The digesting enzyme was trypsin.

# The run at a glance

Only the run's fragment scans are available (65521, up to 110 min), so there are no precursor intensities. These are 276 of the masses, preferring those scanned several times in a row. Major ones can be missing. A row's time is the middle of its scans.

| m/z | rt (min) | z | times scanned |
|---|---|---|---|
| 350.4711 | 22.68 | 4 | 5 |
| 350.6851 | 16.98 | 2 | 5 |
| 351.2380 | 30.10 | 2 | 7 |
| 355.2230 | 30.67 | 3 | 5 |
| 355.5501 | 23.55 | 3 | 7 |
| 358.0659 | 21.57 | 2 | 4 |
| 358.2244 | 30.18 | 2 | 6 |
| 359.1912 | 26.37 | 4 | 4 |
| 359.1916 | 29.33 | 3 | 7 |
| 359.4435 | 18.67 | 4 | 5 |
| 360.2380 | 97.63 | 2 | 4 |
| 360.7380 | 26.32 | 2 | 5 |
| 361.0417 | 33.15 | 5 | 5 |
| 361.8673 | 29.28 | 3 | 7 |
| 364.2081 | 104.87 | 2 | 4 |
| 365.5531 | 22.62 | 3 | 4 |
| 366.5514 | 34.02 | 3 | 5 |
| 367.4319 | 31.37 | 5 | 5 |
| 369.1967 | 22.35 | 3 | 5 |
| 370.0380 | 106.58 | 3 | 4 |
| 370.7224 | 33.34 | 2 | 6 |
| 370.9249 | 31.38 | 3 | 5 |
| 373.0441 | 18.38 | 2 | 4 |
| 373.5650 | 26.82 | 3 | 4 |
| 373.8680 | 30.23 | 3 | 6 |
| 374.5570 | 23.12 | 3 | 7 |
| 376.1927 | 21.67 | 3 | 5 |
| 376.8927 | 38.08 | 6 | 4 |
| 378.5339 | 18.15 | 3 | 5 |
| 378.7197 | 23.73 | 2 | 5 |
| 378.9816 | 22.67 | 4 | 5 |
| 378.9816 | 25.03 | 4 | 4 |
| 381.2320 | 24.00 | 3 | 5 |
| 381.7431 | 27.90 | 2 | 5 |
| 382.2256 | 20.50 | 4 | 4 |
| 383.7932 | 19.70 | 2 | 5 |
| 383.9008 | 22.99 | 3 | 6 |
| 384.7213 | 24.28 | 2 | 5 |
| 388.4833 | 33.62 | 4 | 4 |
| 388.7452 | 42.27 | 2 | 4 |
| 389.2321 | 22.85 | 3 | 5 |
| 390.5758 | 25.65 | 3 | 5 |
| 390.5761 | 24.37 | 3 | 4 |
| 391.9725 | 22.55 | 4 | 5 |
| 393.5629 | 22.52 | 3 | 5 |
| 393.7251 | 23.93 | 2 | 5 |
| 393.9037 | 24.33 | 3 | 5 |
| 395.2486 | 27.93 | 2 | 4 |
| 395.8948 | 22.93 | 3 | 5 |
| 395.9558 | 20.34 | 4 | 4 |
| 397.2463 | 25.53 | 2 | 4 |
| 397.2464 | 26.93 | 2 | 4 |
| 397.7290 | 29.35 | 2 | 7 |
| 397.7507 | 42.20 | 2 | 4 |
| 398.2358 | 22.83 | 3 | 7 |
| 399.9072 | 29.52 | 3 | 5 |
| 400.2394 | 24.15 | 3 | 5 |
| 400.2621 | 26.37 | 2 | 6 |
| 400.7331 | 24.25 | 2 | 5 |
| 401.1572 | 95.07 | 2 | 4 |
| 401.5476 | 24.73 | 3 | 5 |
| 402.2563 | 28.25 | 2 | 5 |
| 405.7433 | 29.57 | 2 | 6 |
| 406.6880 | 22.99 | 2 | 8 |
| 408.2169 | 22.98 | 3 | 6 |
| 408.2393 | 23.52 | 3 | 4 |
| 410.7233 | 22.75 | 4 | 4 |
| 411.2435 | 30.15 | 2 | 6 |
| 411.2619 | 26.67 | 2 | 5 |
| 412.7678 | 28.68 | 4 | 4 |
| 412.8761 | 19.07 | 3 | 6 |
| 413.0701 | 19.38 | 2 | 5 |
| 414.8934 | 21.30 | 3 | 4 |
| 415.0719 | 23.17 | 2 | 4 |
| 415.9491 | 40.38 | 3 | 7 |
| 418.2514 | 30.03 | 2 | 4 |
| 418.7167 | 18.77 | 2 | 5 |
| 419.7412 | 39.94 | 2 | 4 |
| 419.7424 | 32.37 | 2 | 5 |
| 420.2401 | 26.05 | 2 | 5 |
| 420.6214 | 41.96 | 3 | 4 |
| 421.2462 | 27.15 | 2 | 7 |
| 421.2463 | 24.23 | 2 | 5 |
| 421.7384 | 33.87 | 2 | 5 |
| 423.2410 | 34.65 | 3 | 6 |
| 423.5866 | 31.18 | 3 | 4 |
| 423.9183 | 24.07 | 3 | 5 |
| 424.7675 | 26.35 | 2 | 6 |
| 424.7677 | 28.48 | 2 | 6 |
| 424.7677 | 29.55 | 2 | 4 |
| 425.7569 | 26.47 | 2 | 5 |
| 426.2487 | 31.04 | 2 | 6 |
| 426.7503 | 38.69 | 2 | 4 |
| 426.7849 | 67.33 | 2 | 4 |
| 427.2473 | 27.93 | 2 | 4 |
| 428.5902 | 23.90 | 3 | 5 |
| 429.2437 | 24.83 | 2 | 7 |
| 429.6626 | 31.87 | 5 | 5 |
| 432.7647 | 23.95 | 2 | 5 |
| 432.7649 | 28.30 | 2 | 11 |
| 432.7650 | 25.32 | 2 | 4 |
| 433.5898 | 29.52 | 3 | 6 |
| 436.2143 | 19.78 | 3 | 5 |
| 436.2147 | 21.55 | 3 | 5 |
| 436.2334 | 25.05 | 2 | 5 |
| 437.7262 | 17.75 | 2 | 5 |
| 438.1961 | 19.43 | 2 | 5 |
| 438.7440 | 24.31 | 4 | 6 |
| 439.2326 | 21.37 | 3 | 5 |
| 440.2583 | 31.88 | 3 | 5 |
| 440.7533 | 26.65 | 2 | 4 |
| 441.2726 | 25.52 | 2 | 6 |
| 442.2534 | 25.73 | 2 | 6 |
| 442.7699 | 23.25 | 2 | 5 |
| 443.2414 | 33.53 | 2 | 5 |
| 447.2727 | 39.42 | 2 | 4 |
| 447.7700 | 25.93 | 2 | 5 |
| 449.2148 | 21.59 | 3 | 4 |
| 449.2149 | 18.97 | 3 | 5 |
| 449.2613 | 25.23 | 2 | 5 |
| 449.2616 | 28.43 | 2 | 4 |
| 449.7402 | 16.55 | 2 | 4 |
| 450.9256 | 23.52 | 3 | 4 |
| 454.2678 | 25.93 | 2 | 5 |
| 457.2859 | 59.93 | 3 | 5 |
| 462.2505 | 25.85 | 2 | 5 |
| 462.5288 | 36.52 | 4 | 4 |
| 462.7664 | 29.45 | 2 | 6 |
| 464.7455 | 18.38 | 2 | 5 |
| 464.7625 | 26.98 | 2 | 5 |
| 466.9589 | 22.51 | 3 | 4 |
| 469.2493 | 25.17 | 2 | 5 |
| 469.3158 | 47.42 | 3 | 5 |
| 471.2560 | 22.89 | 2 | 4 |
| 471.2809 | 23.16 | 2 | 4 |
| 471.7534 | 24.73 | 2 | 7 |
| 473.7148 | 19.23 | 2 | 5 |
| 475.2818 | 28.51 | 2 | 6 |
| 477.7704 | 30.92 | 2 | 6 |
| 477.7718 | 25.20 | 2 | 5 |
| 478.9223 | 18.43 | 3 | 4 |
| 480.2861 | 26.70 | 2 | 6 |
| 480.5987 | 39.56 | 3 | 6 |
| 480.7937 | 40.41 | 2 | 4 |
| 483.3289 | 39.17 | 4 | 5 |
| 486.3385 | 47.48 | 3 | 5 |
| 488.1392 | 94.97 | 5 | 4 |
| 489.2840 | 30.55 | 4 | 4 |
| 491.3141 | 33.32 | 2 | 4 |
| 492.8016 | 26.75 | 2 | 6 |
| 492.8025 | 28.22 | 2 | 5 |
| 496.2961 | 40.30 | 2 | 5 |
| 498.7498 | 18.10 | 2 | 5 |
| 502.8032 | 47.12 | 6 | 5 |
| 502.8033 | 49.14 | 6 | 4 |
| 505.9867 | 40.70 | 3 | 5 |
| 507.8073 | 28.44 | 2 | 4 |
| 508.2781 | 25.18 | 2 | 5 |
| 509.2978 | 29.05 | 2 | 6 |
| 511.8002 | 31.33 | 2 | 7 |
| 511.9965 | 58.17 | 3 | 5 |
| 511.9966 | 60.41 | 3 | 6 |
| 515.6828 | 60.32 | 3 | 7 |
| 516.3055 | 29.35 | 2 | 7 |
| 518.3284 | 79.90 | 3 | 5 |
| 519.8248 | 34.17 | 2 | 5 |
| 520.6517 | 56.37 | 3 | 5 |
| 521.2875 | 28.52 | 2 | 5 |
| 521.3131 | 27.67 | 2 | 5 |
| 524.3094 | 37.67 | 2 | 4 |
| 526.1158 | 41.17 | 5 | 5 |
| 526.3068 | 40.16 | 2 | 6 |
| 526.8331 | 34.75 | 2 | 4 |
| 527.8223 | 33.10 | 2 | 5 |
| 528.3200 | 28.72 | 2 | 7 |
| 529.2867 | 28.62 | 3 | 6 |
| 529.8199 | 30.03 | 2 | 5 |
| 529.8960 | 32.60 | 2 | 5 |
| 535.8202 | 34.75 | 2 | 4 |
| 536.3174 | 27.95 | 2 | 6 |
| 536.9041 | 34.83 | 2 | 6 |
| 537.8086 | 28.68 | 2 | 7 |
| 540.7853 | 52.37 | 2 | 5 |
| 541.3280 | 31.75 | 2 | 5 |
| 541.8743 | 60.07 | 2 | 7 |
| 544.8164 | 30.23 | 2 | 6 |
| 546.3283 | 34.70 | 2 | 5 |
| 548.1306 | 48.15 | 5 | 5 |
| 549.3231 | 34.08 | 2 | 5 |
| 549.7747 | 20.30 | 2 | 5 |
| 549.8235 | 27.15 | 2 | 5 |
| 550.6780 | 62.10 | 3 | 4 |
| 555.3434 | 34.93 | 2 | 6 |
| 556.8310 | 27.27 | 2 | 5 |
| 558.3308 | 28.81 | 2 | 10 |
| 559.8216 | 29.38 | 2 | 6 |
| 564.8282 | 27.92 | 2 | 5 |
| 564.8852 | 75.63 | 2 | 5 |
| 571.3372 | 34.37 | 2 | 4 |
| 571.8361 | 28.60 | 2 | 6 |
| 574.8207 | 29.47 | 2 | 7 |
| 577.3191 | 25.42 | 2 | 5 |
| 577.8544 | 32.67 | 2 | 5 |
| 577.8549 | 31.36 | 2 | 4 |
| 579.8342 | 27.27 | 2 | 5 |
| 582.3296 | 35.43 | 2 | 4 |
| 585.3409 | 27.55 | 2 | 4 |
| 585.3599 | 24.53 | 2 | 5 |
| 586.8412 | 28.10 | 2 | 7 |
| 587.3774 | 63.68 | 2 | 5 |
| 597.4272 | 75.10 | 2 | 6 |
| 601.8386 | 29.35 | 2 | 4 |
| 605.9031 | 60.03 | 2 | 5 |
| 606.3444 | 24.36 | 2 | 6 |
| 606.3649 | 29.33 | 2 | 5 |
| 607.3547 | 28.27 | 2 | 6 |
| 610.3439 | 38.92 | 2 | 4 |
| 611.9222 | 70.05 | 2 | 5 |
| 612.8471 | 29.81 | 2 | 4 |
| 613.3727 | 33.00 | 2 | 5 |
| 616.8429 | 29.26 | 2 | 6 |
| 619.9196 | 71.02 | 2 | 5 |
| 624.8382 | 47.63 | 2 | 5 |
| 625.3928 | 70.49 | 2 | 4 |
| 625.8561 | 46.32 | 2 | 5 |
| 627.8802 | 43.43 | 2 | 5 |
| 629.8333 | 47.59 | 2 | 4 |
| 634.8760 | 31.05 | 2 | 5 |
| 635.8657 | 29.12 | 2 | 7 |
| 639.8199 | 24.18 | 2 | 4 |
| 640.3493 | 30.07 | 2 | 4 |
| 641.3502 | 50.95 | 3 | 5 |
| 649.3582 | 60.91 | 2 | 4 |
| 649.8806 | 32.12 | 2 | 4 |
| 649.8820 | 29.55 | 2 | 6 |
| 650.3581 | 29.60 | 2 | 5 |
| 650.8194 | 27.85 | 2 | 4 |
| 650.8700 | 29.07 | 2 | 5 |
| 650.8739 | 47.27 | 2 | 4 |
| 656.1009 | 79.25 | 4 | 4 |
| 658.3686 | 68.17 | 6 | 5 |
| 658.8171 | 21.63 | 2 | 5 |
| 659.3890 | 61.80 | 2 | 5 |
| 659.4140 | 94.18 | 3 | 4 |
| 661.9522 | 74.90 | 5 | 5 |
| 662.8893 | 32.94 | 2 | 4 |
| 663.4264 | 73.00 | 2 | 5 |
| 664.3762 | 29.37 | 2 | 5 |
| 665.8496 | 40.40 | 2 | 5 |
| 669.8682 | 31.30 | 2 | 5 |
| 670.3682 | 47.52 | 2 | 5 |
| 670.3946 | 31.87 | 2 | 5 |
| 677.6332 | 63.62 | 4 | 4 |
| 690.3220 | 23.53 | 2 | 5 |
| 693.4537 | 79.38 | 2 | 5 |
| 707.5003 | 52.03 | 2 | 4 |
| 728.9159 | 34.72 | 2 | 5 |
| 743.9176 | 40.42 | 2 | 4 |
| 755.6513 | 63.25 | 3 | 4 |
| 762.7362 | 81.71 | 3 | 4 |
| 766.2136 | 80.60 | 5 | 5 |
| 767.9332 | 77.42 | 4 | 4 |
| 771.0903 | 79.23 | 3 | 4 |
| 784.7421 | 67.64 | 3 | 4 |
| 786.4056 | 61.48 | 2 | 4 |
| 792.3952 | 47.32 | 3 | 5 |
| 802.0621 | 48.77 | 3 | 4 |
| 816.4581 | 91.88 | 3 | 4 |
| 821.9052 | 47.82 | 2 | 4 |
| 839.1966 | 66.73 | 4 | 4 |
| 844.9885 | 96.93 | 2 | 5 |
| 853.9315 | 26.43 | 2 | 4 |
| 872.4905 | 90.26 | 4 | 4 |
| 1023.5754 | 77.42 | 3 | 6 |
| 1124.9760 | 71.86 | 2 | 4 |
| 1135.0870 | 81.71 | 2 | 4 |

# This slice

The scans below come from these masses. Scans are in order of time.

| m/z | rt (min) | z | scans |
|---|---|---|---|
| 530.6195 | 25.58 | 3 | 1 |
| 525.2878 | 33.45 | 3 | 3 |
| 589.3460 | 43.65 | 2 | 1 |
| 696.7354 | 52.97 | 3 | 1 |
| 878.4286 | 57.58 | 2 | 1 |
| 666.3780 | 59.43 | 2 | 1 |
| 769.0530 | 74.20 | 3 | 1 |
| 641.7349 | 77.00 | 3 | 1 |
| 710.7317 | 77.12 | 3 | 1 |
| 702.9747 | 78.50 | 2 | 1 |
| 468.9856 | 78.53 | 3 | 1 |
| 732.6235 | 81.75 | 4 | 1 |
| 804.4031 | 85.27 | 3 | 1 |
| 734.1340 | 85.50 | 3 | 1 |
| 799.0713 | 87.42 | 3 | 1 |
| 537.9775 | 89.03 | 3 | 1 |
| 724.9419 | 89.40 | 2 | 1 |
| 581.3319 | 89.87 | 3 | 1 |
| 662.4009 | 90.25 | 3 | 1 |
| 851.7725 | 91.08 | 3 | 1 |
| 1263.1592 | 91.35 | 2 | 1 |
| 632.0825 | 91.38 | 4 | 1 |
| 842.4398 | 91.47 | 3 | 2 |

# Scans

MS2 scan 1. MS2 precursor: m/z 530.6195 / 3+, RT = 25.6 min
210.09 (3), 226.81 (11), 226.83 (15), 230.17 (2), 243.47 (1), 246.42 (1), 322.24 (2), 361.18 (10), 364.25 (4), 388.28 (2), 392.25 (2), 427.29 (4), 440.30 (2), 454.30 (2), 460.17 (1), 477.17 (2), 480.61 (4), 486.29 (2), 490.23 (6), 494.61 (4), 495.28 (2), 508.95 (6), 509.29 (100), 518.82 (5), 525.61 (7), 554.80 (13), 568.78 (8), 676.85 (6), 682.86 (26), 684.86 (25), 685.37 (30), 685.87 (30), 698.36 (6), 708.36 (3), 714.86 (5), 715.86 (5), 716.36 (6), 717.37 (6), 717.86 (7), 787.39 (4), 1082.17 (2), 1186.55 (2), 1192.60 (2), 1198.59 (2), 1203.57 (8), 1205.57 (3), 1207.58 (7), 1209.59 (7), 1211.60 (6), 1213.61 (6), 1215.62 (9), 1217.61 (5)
Rank 1: (tmtpro)-SM(ox)K(tmtpro)EEGER
Confidence: 90%
Not ruled out: none
Peaks accounted for: y3 361.18; a1 364.25; b1 392.25; b3^2 486.29; y4 490.23; prec-64^3 509.29

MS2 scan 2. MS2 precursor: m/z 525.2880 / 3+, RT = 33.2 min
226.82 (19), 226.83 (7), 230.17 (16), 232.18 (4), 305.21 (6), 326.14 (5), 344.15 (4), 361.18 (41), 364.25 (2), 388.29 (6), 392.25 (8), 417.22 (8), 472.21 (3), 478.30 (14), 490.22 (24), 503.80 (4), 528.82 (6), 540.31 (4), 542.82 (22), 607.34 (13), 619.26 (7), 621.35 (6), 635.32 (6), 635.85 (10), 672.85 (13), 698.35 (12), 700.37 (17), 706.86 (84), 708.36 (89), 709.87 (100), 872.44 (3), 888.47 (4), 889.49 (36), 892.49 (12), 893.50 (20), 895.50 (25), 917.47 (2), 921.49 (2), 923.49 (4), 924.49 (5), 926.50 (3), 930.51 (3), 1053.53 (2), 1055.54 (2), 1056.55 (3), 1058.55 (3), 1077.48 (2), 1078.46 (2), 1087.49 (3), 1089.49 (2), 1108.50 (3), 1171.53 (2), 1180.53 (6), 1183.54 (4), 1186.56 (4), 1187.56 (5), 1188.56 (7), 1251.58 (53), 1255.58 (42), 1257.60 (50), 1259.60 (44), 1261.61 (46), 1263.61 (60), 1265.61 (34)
Compared with scan 1, this peptide measures about 15.99 Da lighter. Shared peaks include scan 1's b1, y3 and y4. Shifted by that mass, divided by the ion's charge: that scan's b3^2 to 478.30.
Rank 1: (tmtpro)-SMK(tmtpro)EEGER
Confidence: 99%
Not ruled out: none
Peaks accounted for: intact tag 305.21; y3-17 344.15; y3 361.18; a1 364.25; b1 392.25; y4-18 472.21; b3^2 478.30; y4 490.22; b4^2 542.82; b5^2 607.34; y5 619.26; b6^2 635.85; b7^2 700.37

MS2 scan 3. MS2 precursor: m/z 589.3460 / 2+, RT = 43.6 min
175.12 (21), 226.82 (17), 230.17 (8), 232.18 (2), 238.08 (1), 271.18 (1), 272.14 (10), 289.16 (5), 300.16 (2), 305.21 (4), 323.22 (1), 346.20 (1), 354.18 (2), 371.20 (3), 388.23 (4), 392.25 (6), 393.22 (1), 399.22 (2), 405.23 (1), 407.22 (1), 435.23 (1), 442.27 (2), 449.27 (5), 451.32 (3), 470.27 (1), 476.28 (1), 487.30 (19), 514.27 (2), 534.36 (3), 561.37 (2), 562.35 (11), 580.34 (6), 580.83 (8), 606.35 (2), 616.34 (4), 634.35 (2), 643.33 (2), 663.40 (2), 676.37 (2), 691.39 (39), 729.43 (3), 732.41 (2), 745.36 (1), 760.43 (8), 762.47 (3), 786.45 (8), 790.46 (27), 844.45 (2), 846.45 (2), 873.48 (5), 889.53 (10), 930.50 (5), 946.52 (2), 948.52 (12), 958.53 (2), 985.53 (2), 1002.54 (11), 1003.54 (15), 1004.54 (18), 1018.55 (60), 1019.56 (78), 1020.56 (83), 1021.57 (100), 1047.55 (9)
Rank 1: (tmtpro)-SGIEVVNR
Confidence: 99%
Not ruled out: none
Peaks accounted for: y1 175.12; y2-17 272.14; y2 289.16; int(GIE) 300.16; intact tag 305.21; y3-17 371.20; y3 388.23; b1 392.25; int(GIEV) 399.22; b2 449.27; y4-17 470.27; y4 487.30; a3 534.36; b3 562.35; prec-18^2 580.34; prec-17^2 580.83; y5 616.34; a4 663.40; b4 691.39; y6 729.43; a5 762.47; y7 786.45; b5 790.46; b6 889.53

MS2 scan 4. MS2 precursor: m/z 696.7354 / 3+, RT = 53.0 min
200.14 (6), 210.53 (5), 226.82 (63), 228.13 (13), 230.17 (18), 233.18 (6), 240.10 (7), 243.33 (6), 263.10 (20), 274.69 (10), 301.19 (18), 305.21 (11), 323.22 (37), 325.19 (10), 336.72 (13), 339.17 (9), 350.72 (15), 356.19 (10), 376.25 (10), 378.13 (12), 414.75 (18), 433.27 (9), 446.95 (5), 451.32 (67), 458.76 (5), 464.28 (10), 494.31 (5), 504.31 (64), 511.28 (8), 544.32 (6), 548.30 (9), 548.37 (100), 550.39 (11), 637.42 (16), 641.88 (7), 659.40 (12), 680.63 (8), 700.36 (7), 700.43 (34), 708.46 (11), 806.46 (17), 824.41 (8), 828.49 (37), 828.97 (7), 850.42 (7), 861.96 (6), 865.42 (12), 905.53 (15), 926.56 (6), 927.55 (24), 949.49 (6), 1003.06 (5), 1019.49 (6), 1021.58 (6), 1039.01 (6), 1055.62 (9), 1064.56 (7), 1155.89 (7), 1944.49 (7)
Rank 1: (tmtpro)-AQPVQVQQVEEPK(tmtpro)
Confidence: 99%
Not ruled out: none
Peaks accounted for: int(VQ-28) 200.14; int(VQ) 228.13; y2^2 274.69; intact tag 305.21; int(QPV) 325.19; int(QVQ) 356.19; b1 376.25; y1 451.32; b2 504.31; y2 548.37; y3-18 659.40; b4 700.43; y4 806.46; b5 828.49; y5 905.53; b6 927.55; b7 1055.62

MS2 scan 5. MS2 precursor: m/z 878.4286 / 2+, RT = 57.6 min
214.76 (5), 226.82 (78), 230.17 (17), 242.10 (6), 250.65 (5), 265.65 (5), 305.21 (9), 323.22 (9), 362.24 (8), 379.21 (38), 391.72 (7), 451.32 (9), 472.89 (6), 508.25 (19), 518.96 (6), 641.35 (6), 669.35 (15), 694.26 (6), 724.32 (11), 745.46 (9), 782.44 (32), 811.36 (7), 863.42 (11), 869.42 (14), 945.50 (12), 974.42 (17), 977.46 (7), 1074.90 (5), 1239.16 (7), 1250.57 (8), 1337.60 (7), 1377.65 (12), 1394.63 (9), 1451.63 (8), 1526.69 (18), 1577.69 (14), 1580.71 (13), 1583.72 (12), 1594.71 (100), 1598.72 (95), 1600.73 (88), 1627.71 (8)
Rank 1: (tmtpro)-GGSYIYSSEEGFR
Confidence: 99%
Not ruled out: none
Peaks accounted for: intact tag 305.21; b1 362.24; y3 379.21; y4 508.25; a4 641.35; b4 669.35; y6 724.32; b5 782.44; y7 811.36; prec-18^2 869.42; b6 945.50; y8 974.42; y10 1250.57; y11 1337.60; b10 1377.65; y12 1394.63

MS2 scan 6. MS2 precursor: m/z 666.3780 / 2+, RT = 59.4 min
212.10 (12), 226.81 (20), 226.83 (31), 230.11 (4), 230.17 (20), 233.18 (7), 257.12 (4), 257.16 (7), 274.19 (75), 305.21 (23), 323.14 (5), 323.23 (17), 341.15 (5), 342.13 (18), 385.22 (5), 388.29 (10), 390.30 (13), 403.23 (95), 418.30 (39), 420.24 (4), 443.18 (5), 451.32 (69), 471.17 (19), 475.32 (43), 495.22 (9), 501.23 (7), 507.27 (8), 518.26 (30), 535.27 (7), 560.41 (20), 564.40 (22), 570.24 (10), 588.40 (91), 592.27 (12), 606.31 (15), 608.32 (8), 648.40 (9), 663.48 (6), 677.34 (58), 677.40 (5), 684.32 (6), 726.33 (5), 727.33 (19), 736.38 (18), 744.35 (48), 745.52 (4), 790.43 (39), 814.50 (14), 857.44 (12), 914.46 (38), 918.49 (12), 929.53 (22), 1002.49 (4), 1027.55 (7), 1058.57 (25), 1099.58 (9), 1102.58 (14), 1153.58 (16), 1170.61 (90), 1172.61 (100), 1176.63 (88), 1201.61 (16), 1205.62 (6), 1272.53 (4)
Rank 1: (tmtpro)-LGIPEDEVR
Confidence: 99%
Not ruled out: none
Peaks accounted for: y2-17 257.16; y2 274.19; intact tag 305.21; int(PED) 342.13; y3-18 385.22; a1 390.30; y3 403.23; b1 418.30; int(PEDE) 471.17; b2 475.32; y4-17 501.23; y4 518.26; a3 560.41; int(PEDEV) 570.24; b3 588.40; y6-17 727.33; y6 744.35; b5 814.50; y7 857.44; y8 914.46; b6 929.53; b7 1058.57

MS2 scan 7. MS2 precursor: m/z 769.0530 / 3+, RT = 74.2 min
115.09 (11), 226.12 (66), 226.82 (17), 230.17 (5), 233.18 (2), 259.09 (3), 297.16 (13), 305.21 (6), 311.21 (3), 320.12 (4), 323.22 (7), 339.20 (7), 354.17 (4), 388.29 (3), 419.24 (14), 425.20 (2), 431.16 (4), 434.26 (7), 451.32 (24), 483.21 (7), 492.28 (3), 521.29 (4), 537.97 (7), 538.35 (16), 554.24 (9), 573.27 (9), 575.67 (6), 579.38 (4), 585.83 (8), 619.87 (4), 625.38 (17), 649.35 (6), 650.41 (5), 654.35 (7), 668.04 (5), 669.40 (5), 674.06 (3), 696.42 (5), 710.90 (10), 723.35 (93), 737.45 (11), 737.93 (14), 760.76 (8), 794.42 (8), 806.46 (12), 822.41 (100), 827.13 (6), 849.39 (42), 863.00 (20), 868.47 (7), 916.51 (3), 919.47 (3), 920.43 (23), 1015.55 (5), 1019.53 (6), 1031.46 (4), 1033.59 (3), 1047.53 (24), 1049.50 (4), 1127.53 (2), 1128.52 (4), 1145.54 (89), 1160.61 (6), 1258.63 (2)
Rank 1: (tmtpro)-ESSDVPQIPQAPSMDMIR
Confidence: 99%
Not ruled out: none
Peaks accounted for: int(PQ) 226.12; int(PQA) 297.16; intact tag 305.21; int(PQI) 339.20; y3 419.24; y7^2 425.20; int(PSMD) 431.16; b1 434.26; b2 521.29; y10^2 573.27; b4 723.35; a5 794.42; b5 822.41; y7 849.39; b6 919.47; y8 920.43; a7 1019.53; y9-17 1031.46; b7 1047.53; y10-18 1127.53; y10-17 1128.52; y10 1145.54; b8 1160.61; y11 1258.63

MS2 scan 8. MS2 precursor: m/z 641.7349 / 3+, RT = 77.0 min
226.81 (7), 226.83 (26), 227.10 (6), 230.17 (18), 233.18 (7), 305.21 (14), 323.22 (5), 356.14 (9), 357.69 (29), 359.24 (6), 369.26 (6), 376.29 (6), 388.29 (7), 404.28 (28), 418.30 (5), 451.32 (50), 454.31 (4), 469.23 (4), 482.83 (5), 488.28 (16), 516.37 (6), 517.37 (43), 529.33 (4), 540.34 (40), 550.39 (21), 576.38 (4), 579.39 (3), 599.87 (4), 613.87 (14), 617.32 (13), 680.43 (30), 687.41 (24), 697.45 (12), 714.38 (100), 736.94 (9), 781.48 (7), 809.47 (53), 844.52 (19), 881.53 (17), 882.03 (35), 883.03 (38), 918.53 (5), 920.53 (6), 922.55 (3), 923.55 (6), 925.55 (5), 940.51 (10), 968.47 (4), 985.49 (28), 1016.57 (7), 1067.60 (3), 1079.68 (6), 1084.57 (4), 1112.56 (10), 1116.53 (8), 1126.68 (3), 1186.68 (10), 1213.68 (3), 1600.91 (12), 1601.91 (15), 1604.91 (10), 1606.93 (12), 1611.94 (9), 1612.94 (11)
Rank 1: (tmtpro)-K(tmtpro)GLGDFFVK(tmtpro)
Confidence: 99%
Not ruled out: none
Peaks accounted for: intact tag 305.21; b1^2 369.26; y1 451.32; b3^2 454.31; b4^2 482.83; b5^2 540.34; y2 550.39; b6^2 613.87; y3-17 680.43; b7^2 687.41; y3 697.45; b8^2 736.94; y4 844.52; y6 1016.57; b5 1079.68; y8 1186.68
Probably co-isolated: (tmtpro)-VLYEMDGVPEELAR/3 at m/z 642.34, with y3 359.24; y4 488.28; b2 517.37; y5 617.32; y6 714.38; b4 809.47; b5 940.51; y9 985.49; b7 1112.56; y10 1116.53

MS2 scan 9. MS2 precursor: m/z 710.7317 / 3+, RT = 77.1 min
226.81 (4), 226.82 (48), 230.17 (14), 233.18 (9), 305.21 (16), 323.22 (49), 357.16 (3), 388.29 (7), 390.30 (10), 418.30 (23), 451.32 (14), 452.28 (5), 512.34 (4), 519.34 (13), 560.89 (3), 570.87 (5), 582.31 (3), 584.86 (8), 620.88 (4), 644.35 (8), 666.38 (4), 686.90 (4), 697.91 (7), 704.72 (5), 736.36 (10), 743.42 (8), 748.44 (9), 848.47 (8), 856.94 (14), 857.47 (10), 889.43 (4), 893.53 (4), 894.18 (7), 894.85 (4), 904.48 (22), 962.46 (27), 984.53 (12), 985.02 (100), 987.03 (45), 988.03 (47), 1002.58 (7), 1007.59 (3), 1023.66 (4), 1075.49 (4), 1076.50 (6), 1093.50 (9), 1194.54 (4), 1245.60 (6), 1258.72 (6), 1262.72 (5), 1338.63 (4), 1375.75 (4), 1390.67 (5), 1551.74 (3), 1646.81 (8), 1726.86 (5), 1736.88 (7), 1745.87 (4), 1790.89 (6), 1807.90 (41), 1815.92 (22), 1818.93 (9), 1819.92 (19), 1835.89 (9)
Rank 1: (tmtpro)-FK(tmtpro)GLGEMNPMQLR as its M+1 isotope
Confidence: 40%
Not ruled out: none
Peaks accounted for: intact tag 305.21; b1 452.28; b6^2 620.88; y5 644.35; prec-17^3 704.72; b8^2 743.42; b10-18^2 848.47; b10^2 857.47; y7 889.43; y9 1075.49; y9 isotope 1076.50; y11 1245.60

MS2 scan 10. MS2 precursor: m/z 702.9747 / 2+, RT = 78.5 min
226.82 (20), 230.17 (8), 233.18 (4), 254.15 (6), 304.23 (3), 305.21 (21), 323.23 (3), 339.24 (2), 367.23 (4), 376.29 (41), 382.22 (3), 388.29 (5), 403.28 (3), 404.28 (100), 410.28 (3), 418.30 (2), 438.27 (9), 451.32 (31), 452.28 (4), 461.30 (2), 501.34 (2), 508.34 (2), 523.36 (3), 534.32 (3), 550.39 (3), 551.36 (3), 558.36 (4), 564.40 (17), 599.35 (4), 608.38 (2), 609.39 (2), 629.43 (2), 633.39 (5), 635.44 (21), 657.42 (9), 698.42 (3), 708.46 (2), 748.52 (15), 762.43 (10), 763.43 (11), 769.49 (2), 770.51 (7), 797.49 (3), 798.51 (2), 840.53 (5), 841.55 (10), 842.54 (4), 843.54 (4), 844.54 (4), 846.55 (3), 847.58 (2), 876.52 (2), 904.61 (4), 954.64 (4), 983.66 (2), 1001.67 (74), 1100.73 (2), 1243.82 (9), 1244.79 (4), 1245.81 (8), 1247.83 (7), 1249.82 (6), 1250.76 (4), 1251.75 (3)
Rank 1: (tmtpro)-VPGVLALK(tmtpro)
Confidence: 99%
Not ruled out: none
Peaks accounted for: int(PGV) 254.15; intact tag 305.21; int(PGVL) 367.23; a1 376.29; b1 404.28; int(PGVLA) 438.27; y1 451.32; b2 501.34; int(PGVLAL) 551.36; b3 558.36; y2 564.40; a4 629.43; y3 635.44; b4 657.42; y4 748.52; b5 770.51; b6 841.55; y6 904.61; b7 954.64; y7 1001.67

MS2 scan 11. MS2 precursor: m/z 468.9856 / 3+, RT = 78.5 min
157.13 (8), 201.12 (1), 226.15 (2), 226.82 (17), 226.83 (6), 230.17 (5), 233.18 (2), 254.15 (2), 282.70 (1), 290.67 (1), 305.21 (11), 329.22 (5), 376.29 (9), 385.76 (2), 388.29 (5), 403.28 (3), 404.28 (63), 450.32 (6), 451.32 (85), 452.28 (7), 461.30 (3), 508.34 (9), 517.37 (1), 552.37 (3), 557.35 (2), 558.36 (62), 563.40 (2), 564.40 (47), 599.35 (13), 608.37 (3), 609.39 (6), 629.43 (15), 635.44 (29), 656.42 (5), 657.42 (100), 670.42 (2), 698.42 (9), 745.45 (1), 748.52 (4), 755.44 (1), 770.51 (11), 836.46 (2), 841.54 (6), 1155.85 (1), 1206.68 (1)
The same neutral mass as scan 10, at another charge and at about the same time. Shared peaks include scan 10's b3, b4, b5, b6, y1, y2, y3 and y4.
Rank 1: (tmtpro)-VPGVLALK(tmtpro)
Confidence: 99%
Not ruled out: none
Peaks accounted for: int(PGV) 254.15; y2^2 282.70; intact tag 305.21; a1 376.29; b1 404.28; y1 451.32; b3 558.36; y2 564.40; a4 629.43; y3 635.44; b4 657.42; y4 748.52; b5 770.51; b6 841.54

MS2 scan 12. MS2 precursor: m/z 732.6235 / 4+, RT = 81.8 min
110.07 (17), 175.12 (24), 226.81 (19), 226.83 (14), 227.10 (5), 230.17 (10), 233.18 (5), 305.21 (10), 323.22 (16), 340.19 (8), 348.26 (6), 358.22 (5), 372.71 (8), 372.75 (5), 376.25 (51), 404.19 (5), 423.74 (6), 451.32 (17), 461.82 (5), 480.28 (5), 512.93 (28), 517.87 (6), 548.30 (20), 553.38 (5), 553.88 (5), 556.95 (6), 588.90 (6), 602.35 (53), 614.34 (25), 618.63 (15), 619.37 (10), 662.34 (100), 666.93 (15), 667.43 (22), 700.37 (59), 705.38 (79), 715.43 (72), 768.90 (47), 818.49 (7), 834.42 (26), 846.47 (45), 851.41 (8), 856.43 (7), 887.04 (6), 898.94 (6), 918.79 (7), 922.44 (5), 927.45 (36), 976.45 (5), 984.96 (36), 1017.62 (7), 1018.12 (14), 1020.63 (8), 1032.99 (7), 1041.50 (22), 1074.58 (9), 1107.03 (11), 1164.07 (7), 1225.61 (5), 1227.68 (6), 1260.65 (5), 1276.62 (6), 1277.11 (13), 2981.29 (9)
Rank 1: (tmtpro)-APELMIDGEMHGDAALVEAIRNDR
Confidence: 99%
Not ruled out: none
Peaks accounted for: imm(H) 110.07; y1 175.12; int(PE) 227.10; intact tag 305.21; int(PEL) 340.19; a1 348.26; y6^2 372.71; b1 376.25; y3 404.19; y14^3 512.93; b3 602.35; y11^2 614.34; y17^3 618.63; y13^2 700.37; b4 715.43; y14^2 768.90; y15^2 834.42; b5 846.47; y23^3 851.41; y7-17 856.43; y16^2 898.94; y17^2 927.45; y18-17^2 976.45; y18^2 984.96; y19-17^2 1032.99; y19^2 1041.50; b7 1074.58; y20^2 1107.03; y11 1227.68; b9 1260.65; y23^2 1276.62; y23^2 isotope 1277.11

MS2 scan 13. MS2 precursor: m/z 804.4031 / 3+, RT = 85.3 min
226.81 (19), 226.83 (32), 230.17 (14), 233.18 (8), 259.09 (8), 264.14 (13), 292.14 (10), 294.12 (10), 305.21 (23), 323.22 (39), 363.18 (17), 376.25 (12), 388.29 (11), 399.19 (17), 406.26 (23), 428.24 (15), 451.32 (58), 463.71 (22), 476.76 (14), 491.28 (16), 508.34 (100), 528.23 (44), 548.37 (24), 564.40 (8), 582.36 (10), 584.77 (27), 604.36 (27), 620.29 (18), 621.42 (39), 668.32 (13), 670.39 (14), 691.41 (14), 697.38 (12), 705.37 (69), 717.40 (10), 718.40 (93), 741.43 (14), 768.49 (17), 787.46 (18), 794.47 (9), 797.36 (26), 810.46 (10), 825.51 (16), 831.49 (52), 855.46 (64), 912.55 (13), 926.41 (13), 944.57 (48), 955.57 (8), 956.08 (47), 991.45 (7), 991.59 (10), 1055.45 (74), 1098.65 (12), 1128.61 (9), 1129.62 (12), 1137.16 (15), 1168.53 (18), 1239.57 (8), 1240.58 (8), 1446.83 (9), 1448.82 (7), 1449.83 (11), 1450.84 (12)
Rank 1: (tmtpro)-SM(ox)EEEEIAEMSGFLGK(tmtpro)
Confidence: 99%
Not ruled out: none
Peaks accounted for: intact tag 305.21; y1 451.32; y2 508.34; y3 621.42; b3 668.32; y4 768.49; b4 797.36; y5 825.51; y6 912.55; b5 926.41; b6-64 991.45; b6 1055.45; b7 1168.53; b8 1239.57; b8 isotope 1240.58

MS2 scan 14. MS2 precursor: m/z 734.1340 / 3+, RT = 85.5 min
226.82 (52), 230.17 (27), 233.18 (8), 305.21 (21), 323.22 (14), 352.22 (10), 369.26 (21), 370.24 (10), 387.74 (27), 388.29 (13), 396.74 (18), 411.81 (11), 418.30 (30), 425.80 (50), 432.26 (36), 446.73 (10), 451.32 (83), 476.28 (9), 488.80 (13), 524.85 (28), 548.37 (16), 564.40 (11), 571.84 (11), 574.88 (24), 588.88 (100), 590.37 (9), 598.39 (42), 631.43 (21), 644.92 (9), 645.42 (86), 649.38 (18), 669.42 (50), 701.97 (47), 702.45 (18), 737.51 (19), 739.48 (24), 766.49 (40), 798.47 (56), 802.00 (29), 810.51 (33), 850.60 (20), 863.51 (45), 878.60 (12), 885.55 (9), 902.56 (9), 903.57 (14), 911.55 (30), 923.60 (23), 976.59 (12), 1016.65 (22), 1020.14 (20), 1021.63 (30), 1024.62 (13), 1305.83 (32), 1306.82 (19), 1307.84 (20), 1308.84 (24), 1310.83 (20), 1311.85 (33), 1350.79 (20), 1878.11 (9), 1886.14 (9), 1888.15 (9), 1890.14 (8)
Rank 1: (tmtpro)-K(tmtpro)LPTQLIEAFK(tmtpro)
Confidence: 99%
Not ruled out: none
Peaks accounted for: intact tag 305.21; b1^2 369.26; b2^2 425.80; y1 451.32; b4^2 524.85; b5^2 588.88; y2 598.39; b6^2 645.42; y3 669.42; b7^2 701.97; b1 737.51; b8^2 766.49; y4 798.47; b9^2 802.00; b2 850.60; y5 911.55; y6 1024.62; y9 1350.79

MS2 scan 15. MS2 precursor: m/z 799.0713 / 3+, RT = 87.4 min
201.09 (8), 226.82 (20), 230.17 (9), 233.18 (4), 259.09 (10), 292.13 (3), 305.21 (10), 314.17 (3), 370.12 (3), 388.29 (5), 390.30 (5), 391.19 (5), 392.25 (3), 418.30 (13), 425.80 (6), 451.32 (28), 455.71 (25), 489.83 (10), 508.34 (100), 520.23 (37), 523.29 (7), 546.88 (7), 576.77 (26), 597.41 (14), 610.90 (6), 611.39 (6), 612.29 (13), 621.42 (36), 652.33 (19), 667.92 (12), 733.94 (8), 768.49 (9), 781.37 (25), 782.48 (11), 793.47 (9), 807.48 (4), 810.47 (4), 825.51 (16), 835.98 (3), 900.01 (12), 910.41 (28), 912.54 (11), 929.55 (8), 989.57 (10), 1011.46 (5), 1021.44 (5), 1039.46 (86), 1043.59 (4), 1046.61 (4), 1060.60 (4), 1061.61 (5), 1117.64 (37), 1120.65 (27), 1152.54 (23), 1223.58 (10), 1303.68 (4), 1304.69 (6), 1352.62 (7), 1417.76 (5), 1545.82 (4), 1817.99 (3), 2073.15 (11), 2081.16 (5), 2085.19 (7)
Compared with scan 13, this peptide measures about 16.00 Da lighter. Shared peaks include scan 13's y1, y2, y3, y4, y5 and y6. Shifted by that mass: that scan's b3 to 652.33, b4 to 781.37, b5 to 910.41, b6 to 1039.46, b7 to 1152.54.
Rank 1: (tmtpro)-SMEEEEIAEMSGFLGK(tmtpro)
Confidence: 99%
Not ruled out: none
Peaks accounted for: int(AE) 201.09; int(EE) 259.09; int(SGF) 292.13; intact tag 305.21; int(EIA) 314.17; b1 392.25; y1 451.32; y2 508.34; b2 523.29; y3 621.42; b3 652.33; y4 768.49; b4 781.37; y5 825.51; b5 910.41; y6 912.54; a6 1011.46; b6-18 1021.44; b6 1039.46; y7 1043.59; b7 1152.54; b8 1223.58; b9 1352.62

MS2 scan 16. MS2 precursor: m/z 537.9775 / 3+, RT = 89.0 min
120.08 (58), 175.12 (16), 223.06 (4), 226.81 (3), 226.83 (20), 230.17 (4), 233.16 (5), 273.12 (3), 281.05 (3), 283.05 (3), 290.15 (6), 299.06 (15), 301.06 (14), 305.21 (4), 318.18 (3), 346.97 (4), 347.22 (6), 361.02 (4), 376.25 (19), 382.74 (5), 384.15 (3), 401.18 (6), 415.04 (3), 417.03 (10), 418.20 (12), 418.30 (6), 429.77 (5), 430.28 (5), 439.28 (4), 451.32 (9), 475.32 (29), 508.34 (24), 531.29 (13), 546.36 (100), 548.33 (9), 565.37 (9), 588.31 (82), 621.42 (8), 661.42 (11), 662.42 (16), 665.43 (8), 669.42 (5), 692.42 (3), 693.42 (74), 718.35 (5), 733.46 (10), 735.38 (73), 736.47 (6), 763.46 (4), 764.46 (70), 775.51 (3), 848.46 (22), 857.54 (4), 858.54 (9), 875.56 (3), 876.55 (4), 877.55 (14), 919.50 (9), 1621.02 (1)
Rank 1: (tmtpro)-AVAFALFGLQDR
Confidence: 99%
Not ruled out: none
Peaks accounted for: imm(F) 120.08; y1 175.12; y2-17 273.12; y2 290.15; intact tag 305.21; int(VAF) 318.18; b1 376.25; y3-17 401.18; y3 418.20; b2 475.32; y4 531.29; b3 546.36; y5 588.31; a4 665.43; b4 693.42; y6-17 718.35; y6 735.38; a5 736.47; b5 764.46; y7 848.46; b6 877.55; y8 919.50
Probably co-isolated: (tmtpro)-VGSIITILGK(tmtpro)/3 at m/z 537.02, with y1 451.32; y2 508.34; b3 548.33; y3 621.42; b4 661.42; b6 875.56

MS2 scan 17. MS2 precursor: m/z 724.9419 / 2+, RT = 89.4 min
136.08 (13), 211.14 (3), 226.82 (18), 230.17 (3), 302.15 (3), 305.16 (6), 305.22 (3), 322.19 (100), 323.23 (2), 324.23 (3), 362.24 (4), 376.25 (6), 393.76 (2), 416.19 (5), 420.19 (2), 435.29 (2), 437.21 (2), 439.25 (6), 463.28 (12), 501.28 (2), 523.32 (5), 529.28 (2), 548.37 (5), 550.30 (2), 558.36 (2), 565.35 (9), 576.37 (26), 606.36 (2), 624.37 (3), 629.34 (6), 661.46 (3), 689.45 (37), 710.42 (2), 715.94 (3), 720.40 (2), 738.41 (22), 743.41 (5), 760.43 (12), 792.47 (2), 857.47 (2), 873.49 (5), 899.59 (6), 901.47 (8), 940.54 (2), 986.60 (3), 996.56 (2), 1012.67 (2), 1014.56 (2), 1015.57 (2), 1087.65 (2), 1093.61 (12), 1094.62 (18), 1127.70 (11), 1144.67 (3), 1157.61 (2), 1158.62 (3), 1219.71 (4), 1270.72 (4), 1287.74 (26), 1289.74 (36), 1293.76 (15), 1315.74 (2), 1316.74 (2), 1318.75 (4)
Rank 1: (tmtpro)-GTIIPILDFR
Confidence: 99%
Not ruled out: none
Peaks accounted for: int(IP) 211.14; y2-17 305.16; intact tag 305.22; y2 322.19; int(IIP) 324.23; b1 362.24; y3-17 420.19; a2 435.29; y3 437.21; int(PILD) 439.25; b2 463.28; a3 548.37; y4 550.30; b3-18 558.36; b3 576.37; a4 661.46; b4 689.45; prec-18^2 715.94; y6-17 743.41; y6 760.43; b6 899.59; y8 986.60; b7 1012.67; y9 1087.65; b8 1127.70
Probably co-isolated: (tmtpro)-AFTNYLPGFNIPM(ox)LPR/3 at m/z 724.39, with b2 523.32; b3 624.37; y5 629.34; b4 738.41; b5 901.47; b6 1014.56; y10 1157.61

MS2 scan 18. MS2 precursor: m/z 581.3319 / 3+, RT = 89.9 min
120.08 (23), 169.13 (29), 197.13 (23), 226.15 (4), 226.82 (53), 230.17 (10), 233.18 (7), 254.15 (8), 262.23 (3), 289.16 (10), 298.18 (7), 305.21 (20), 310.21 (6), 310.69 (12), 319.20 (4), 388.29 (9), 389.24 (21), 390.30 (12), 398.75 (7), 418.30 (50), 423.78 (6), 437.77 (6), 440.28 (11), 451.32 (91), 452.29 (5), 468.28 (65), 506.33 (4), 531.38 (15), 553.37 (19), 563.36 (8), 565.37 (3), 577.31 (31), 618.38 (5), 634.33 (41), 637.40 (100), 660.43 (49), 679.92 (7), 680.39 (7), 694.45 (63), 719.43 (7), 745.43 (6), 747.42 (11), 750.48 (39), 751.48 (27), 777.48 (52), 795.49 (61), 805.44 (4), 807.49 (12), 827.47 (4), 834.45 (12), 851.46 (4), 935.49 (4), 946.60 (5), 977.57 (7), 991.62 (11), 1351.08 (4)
Rank 1: (tmtpro)-LLEFTSLGPFTGR
Confidence: 99%
Not ruled out: none
Peaks accounted for: imm(F) 120.08; y5^2 289.16; intact tag 305.21; a1 390.30; b1 418.30; b2 531.38; y5 577.31; y6 634.33; b3 660.43; y7 747.42; b4 807.49; y8 834.45; y9 935.49; b6-18 977.57

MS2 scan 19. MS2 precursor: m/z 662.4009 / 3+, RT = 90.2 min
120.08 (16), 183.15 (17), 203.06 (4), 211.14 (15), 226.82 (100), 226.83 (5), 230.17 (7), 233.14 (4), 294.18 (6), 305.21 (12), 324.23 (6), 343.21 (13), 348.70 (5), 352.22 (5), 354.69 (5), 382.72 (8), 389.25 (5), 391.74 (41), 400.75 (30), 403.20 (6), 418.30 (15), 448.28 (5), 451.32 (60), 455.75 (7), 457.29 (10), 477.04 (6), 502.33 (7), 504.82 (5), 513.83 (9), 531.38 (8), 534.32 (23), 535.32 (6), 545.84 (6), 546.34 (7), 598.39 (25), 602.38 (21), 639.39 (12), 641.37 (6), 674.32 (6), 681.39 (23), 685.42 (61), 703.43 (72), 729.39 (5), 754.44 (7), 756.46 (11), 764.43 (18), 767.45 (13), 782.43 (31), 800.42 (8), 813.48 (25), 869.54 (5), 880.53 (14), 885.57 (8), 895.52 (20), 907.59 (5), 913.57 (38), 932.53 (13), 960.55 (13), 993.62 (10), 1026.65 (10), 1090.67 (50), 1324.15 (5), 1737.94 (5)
Rank 1: (tmtpro)-TAGFTLPLLQHLITR
Confidence: 99%
Not ruled out: none
Peaks accounted for: imm(F) 120.08; intact tag 305.21; int(LPL) 324.23; y3 389.25; y4 502.33; b3 534.32; y9^2 545.84; y9^2 isotope 546.34; y10^2 602.38; y5 639.39; b4 681.39; a5 754.44; b5-18 764.43; y6 767.45; b5 782.43; y7 880.53; b6 895.52; y8 993.62; y9 1090.67
Probably co-isolated: (tmtpro)-SPLTPIIFGASFK(tmtpro)/3 at m/z 662.74, with y1 451.32; y2 598.39; y3 685.42; b4 703.43; y4 756.46; y5 813.48; b6 913.57; y6 960.55; b7 1026.65

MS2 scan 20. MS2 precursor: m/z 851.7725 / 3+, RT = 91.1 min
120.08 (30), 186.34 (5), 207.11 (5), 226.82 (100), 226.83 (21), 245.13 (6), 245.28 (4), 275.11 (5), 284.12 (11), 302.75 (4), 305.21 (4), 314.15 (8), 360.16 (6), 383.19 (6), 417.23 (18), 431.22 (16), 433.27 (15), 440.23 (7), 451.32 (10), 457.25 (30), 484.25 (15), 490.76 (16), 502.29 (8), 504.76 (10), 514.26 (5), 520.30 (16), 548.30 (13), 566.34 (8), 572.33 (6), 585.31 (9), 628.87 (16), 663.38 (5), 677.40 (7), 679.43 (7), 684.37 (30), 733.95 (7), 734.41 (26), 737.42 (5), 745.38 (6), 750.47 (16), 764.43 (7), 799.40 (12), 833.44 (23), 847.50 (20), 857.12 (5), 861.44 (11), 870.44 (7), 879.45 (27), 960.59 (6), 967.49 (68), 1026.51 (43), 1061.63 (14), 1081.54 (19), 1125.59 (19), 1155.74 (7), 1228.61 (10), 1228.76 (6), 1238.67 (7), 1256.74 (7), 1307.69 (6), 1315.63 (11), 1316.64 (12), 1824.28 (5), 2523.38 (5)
Rank 1: (tmtpro)-QSPFS(fo)FVLSFNPADVQPNAR
Confidence: 90%
Not ruled out: none
Peaks accounted for: imm(F) 120.08; int(PF) 245.13; int(PAD) 284.12; intact tag 305.21; int(PFS(fo)) 360.16; int(PADV) 383.19; b1 433.27; y4-17 440.23; y4 457.25; y9^2 484.25; b2-18 502.29; b2 520.30; y5 585.31; y6 684.37; b4 764.43; y7 799.40; b5-18 861.44; y8 870.44; b5 879.45; y9 967.49; b6 1026.51; y10 1081.54; b7 1125.59; y11 1228.61; b8 1238.67; b9-18 1307.69; y12 1315.63; y12 isotope 1316.64

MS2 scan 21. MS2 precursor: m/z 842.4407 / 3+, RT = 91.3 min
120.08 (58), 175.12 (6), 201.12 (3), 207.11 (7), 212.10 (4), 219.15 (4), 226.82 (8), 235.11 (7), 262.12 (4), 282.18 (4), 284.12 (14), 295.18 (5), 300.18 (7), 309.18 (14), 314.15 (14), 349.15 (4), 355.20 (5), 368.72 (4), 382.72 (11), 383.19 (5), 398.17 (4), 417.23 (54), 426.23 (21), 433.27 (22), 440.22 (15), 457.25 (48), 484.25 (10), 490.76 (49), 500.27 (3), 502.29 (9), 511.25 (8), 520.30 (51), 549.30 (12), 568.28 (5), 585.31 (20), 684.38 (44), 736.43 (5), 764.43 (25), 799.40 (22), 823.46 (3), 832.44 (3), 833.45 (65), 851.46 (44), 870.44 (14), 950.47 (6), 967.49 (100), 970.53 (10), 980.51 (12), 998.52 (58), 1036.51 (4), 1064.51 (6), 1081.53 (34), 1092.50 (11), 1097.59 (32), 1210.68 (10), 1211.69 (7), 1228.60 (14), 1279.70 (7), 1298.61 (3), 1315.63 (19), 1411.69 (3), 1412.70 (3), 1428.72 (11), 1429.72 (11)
Compared with scan 20, the neutral mass is about 28.00 Da lighter. The peaks in common include that scan's y6, y7, y8, y9, y9^2, y10, y11 and y12. Moved by the same mass: scan 20's b5 to 851.46, b6 to 998.52, b7 to 1097.59, b8 to 1210.68.
Rank 1: (tmtpro)-QSPFSFVLSFNPADVQPNAR
Confidence: 99%
Not ruled out: none
Peaks accounted for: imm(F) 120.08; y1 175.12; int(LS) 201.12; int(FS-28) 207.11; int(NP) 212.10; int(FS) 235.11; int(FN) 262.12; int(PAD) 284.12; int(SFN) 349.15; int(PADV) 383.19; int(NPAD) 398.17; b1 433.27; y4-17 440.22; y4 457.25; y9^2 484.25; b2-18 502.29; int(PADVQ) 511.25; b2 520.30; y5-17 568.28; y5 585.31; y6 684.38; a4 736.43; b4 764.43; y7 799.40; a5 823.46; b5-18 833.45; b5 851.46; y8 870.44; y9-17 950.47; y9 967.49; a6 970.53; b6-18 980.51; b6 998.52; y10-17 1064.51; y10 1081.53; b7 1097.59; b8 1210.68; y11 1228.60; b9-18 1279.70; y12-17 1298.61; y12 1315.63; y13-17 1411.69; y13-17 isotope 1412.70; y13 1428.72; y13 isotope 1429.72

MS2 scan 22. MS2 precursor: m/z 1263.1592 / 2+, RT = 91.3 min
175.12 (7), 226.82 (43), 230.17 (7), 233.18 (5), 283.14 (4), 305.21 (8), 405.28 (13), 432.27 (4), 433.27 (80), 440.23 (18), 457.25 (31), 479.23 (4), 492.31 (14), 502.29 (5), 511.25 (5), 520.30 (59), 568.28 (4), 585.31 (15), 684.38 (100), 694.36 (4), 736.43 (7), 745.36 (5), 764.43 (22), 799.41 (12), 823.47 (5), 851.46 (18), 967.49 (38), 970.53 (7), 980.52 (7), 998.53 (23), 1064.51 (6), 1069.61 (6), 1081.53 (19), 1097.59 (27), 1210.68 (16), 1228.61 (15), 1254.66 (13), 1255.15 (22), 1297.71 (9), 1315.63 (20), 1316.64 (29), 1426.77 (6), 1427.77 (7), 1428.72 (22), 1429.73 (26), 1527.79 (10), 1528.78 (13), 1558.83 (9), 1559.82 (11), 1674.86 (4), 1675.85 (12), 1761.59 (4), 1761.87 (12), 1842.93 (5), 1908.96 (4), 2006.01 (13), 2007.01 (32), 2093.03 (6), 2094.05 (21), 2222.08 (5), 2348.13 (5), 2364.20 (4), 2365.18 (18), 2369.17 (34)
The same neutral mass as scan 21, in a different charge state and at about the same time. Shared peaks include scan 21's y5, y6, y7, y9, y10, y11, y12 and y13.
Rank 1: (tmtpro)-QSPFSFVLSFNPADVQPNAR
Confidence: 99%
Not ruled out: none
Peaks accounted for: y1 175.12; int(NPA) 283.14; intact tag 305.21; a1 405.28; b1 433.27; y4-17 440.23; y4 457.25; int(PFSF) 479.23; a2 492.31; b2-18 502.29; int(PADVQ) 511.25; b2 520.30; y5-17 568.28; y5 585.31; y6 684.38; a4 736.43; b4 764.43; y7 799.41; a5 823.47; b5 851.46; y9 967.49; a6 970.53; b6-18 980.52; b6 998.53; y10-17 1064.51; y10 1081.53; b7 1097.59; b8 1210.68; y11 1228.61; b9 1297.71; y12 1315.63; y12 isotope 1316.64; b10-18 1426.77; b10-18 isotope 1427.77; y13 1428.72; y13 isotope 1429.73; y14 1527.79; y14 isotope 1528.78; b11 1558.83; y15 1674.86; y17 1908.96; y18 2006.01; y19 2093.03

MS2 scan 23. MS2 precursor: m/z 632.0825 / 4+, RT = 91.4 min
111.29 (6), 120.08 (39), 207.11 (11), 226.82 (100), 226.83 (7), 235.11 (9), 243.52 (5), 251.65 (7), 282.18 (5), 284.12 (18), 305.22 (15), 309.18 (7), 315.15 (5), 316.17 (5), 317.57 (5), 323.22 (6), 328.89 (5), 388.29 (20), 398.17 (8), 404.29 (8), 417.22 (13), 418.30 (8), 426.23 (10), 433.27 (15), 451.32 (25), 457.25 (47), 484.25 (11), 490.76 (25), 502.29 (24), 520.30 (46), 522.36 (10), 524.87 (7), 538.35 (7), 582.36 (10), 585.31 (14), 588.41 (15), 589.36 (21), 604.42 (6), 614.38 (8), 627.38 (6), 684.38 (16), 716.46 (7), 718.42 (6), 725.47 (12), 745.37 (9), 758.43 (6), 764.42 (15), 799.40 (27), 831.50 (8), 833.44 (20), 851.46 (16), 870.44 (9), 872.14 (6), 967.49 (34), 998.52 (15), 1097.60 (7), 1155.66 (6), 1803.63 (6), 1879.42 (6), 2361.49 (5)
Same neutral mass as scan 21, at another charge and at about the same time. Recurring here: that scan's b7, y4, y5, y6, y7, y8, y9 and y9^2.
Rank 1: (tmtpro)-QSPFSFVLSFNPADVQPNAR
Confidence: 99%
Not ruled out: none
Peaks accounted for: imm(F) 120.08; int(FS-28) 207.11; int(FS) 235.11; int(PAD) 284.12; intact tag 305.22; int(NPAD) 398.17; b1 433.27; y4 457.25; y9^2 484.25; b2-18 502.29; b2 520.30; y5 585.31; a3 589.36; y6 684.38; b4 764.42; y7 799.40; b5-18 833.44; b5 851.46; y8 870.44; y9 967.49; b6 998.52; b7 1097.60

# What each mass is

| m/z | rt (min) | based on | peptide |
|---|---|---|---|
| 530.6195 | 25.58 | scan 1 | (tmtpro)-SM(ox)K(tmtpro)EEGER |
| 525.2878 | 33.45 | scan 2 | (tmtpro)-SMK(tmtpro)EEGER |
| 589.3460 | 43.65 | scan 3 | (tmtpro)-SGIEVVNR |
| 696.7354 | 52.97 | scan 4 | (tmtpro)-AQPVQVQQVEEPK(tmtpro) |
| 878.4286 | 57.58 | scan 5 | (tmtpro)-GGSYIYSSEEGFR |
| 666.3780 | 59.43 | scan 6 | (tmtpro)-LGIPEDEVR |
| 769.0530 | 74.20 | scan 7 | (tmtpro)-ESSDVPQIPQAPSMDMIR |
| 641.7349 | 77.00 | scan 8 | (tmtpro)-K(tmtpro)GLGDFFVK(tmtpro) |
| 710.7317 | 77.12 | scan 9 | (tmtpro)-FK(tmtpro)GLGEMNPMQLR as its M+1 isotope (only a guess) |
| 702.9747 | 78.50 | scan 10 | (tmtpro)-VPGVLALK(tmtpro) |
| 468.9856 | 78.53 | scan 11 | (tmtpro)-VPGVLALK(tmtpro) |
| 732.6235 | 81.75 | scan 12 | (tmtpro)-APELMIDGEMHGDAALVEAIRNDR |
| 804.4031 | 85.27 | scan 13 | (tmtpro)-SM(ox)EEEEIAEMSGFLGK(tmtpro) |
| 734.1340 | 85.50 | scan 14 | (tmtpro)-K(tmtpro)LPTQLIEAFK(tmtpro) |
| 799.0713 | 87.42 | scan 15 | (tmtpro)-SMEEEEIAEMSGFLGK(tmtpro) |
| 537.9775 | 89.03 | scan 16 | (tmtpro)-AVAFALFGLQDR |
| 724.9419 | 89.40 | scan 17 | (tmtpro)-GTIIPILDFR |
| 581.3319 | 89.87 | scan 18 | (tmtpro)-LLEFTSLGPFTGR |
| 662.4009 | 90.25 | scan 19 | (tmtpro)-TAGFTLPLLQHLITR |
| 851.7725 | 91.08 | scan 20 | (tmtpro)-QSPFS(fo)FVLSFNPADVQPNAR |
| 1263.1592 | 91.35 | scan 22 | (tmtpro)-QSPFSFVLSFNPADVQPNAR |
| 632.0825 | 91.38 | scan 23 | (tmtpro)-QSPFSFVLSFNPADVQPNAR |
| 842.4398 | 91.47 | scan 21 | (tmtpro)-QSPFSFVLSFNPADVQPNAR |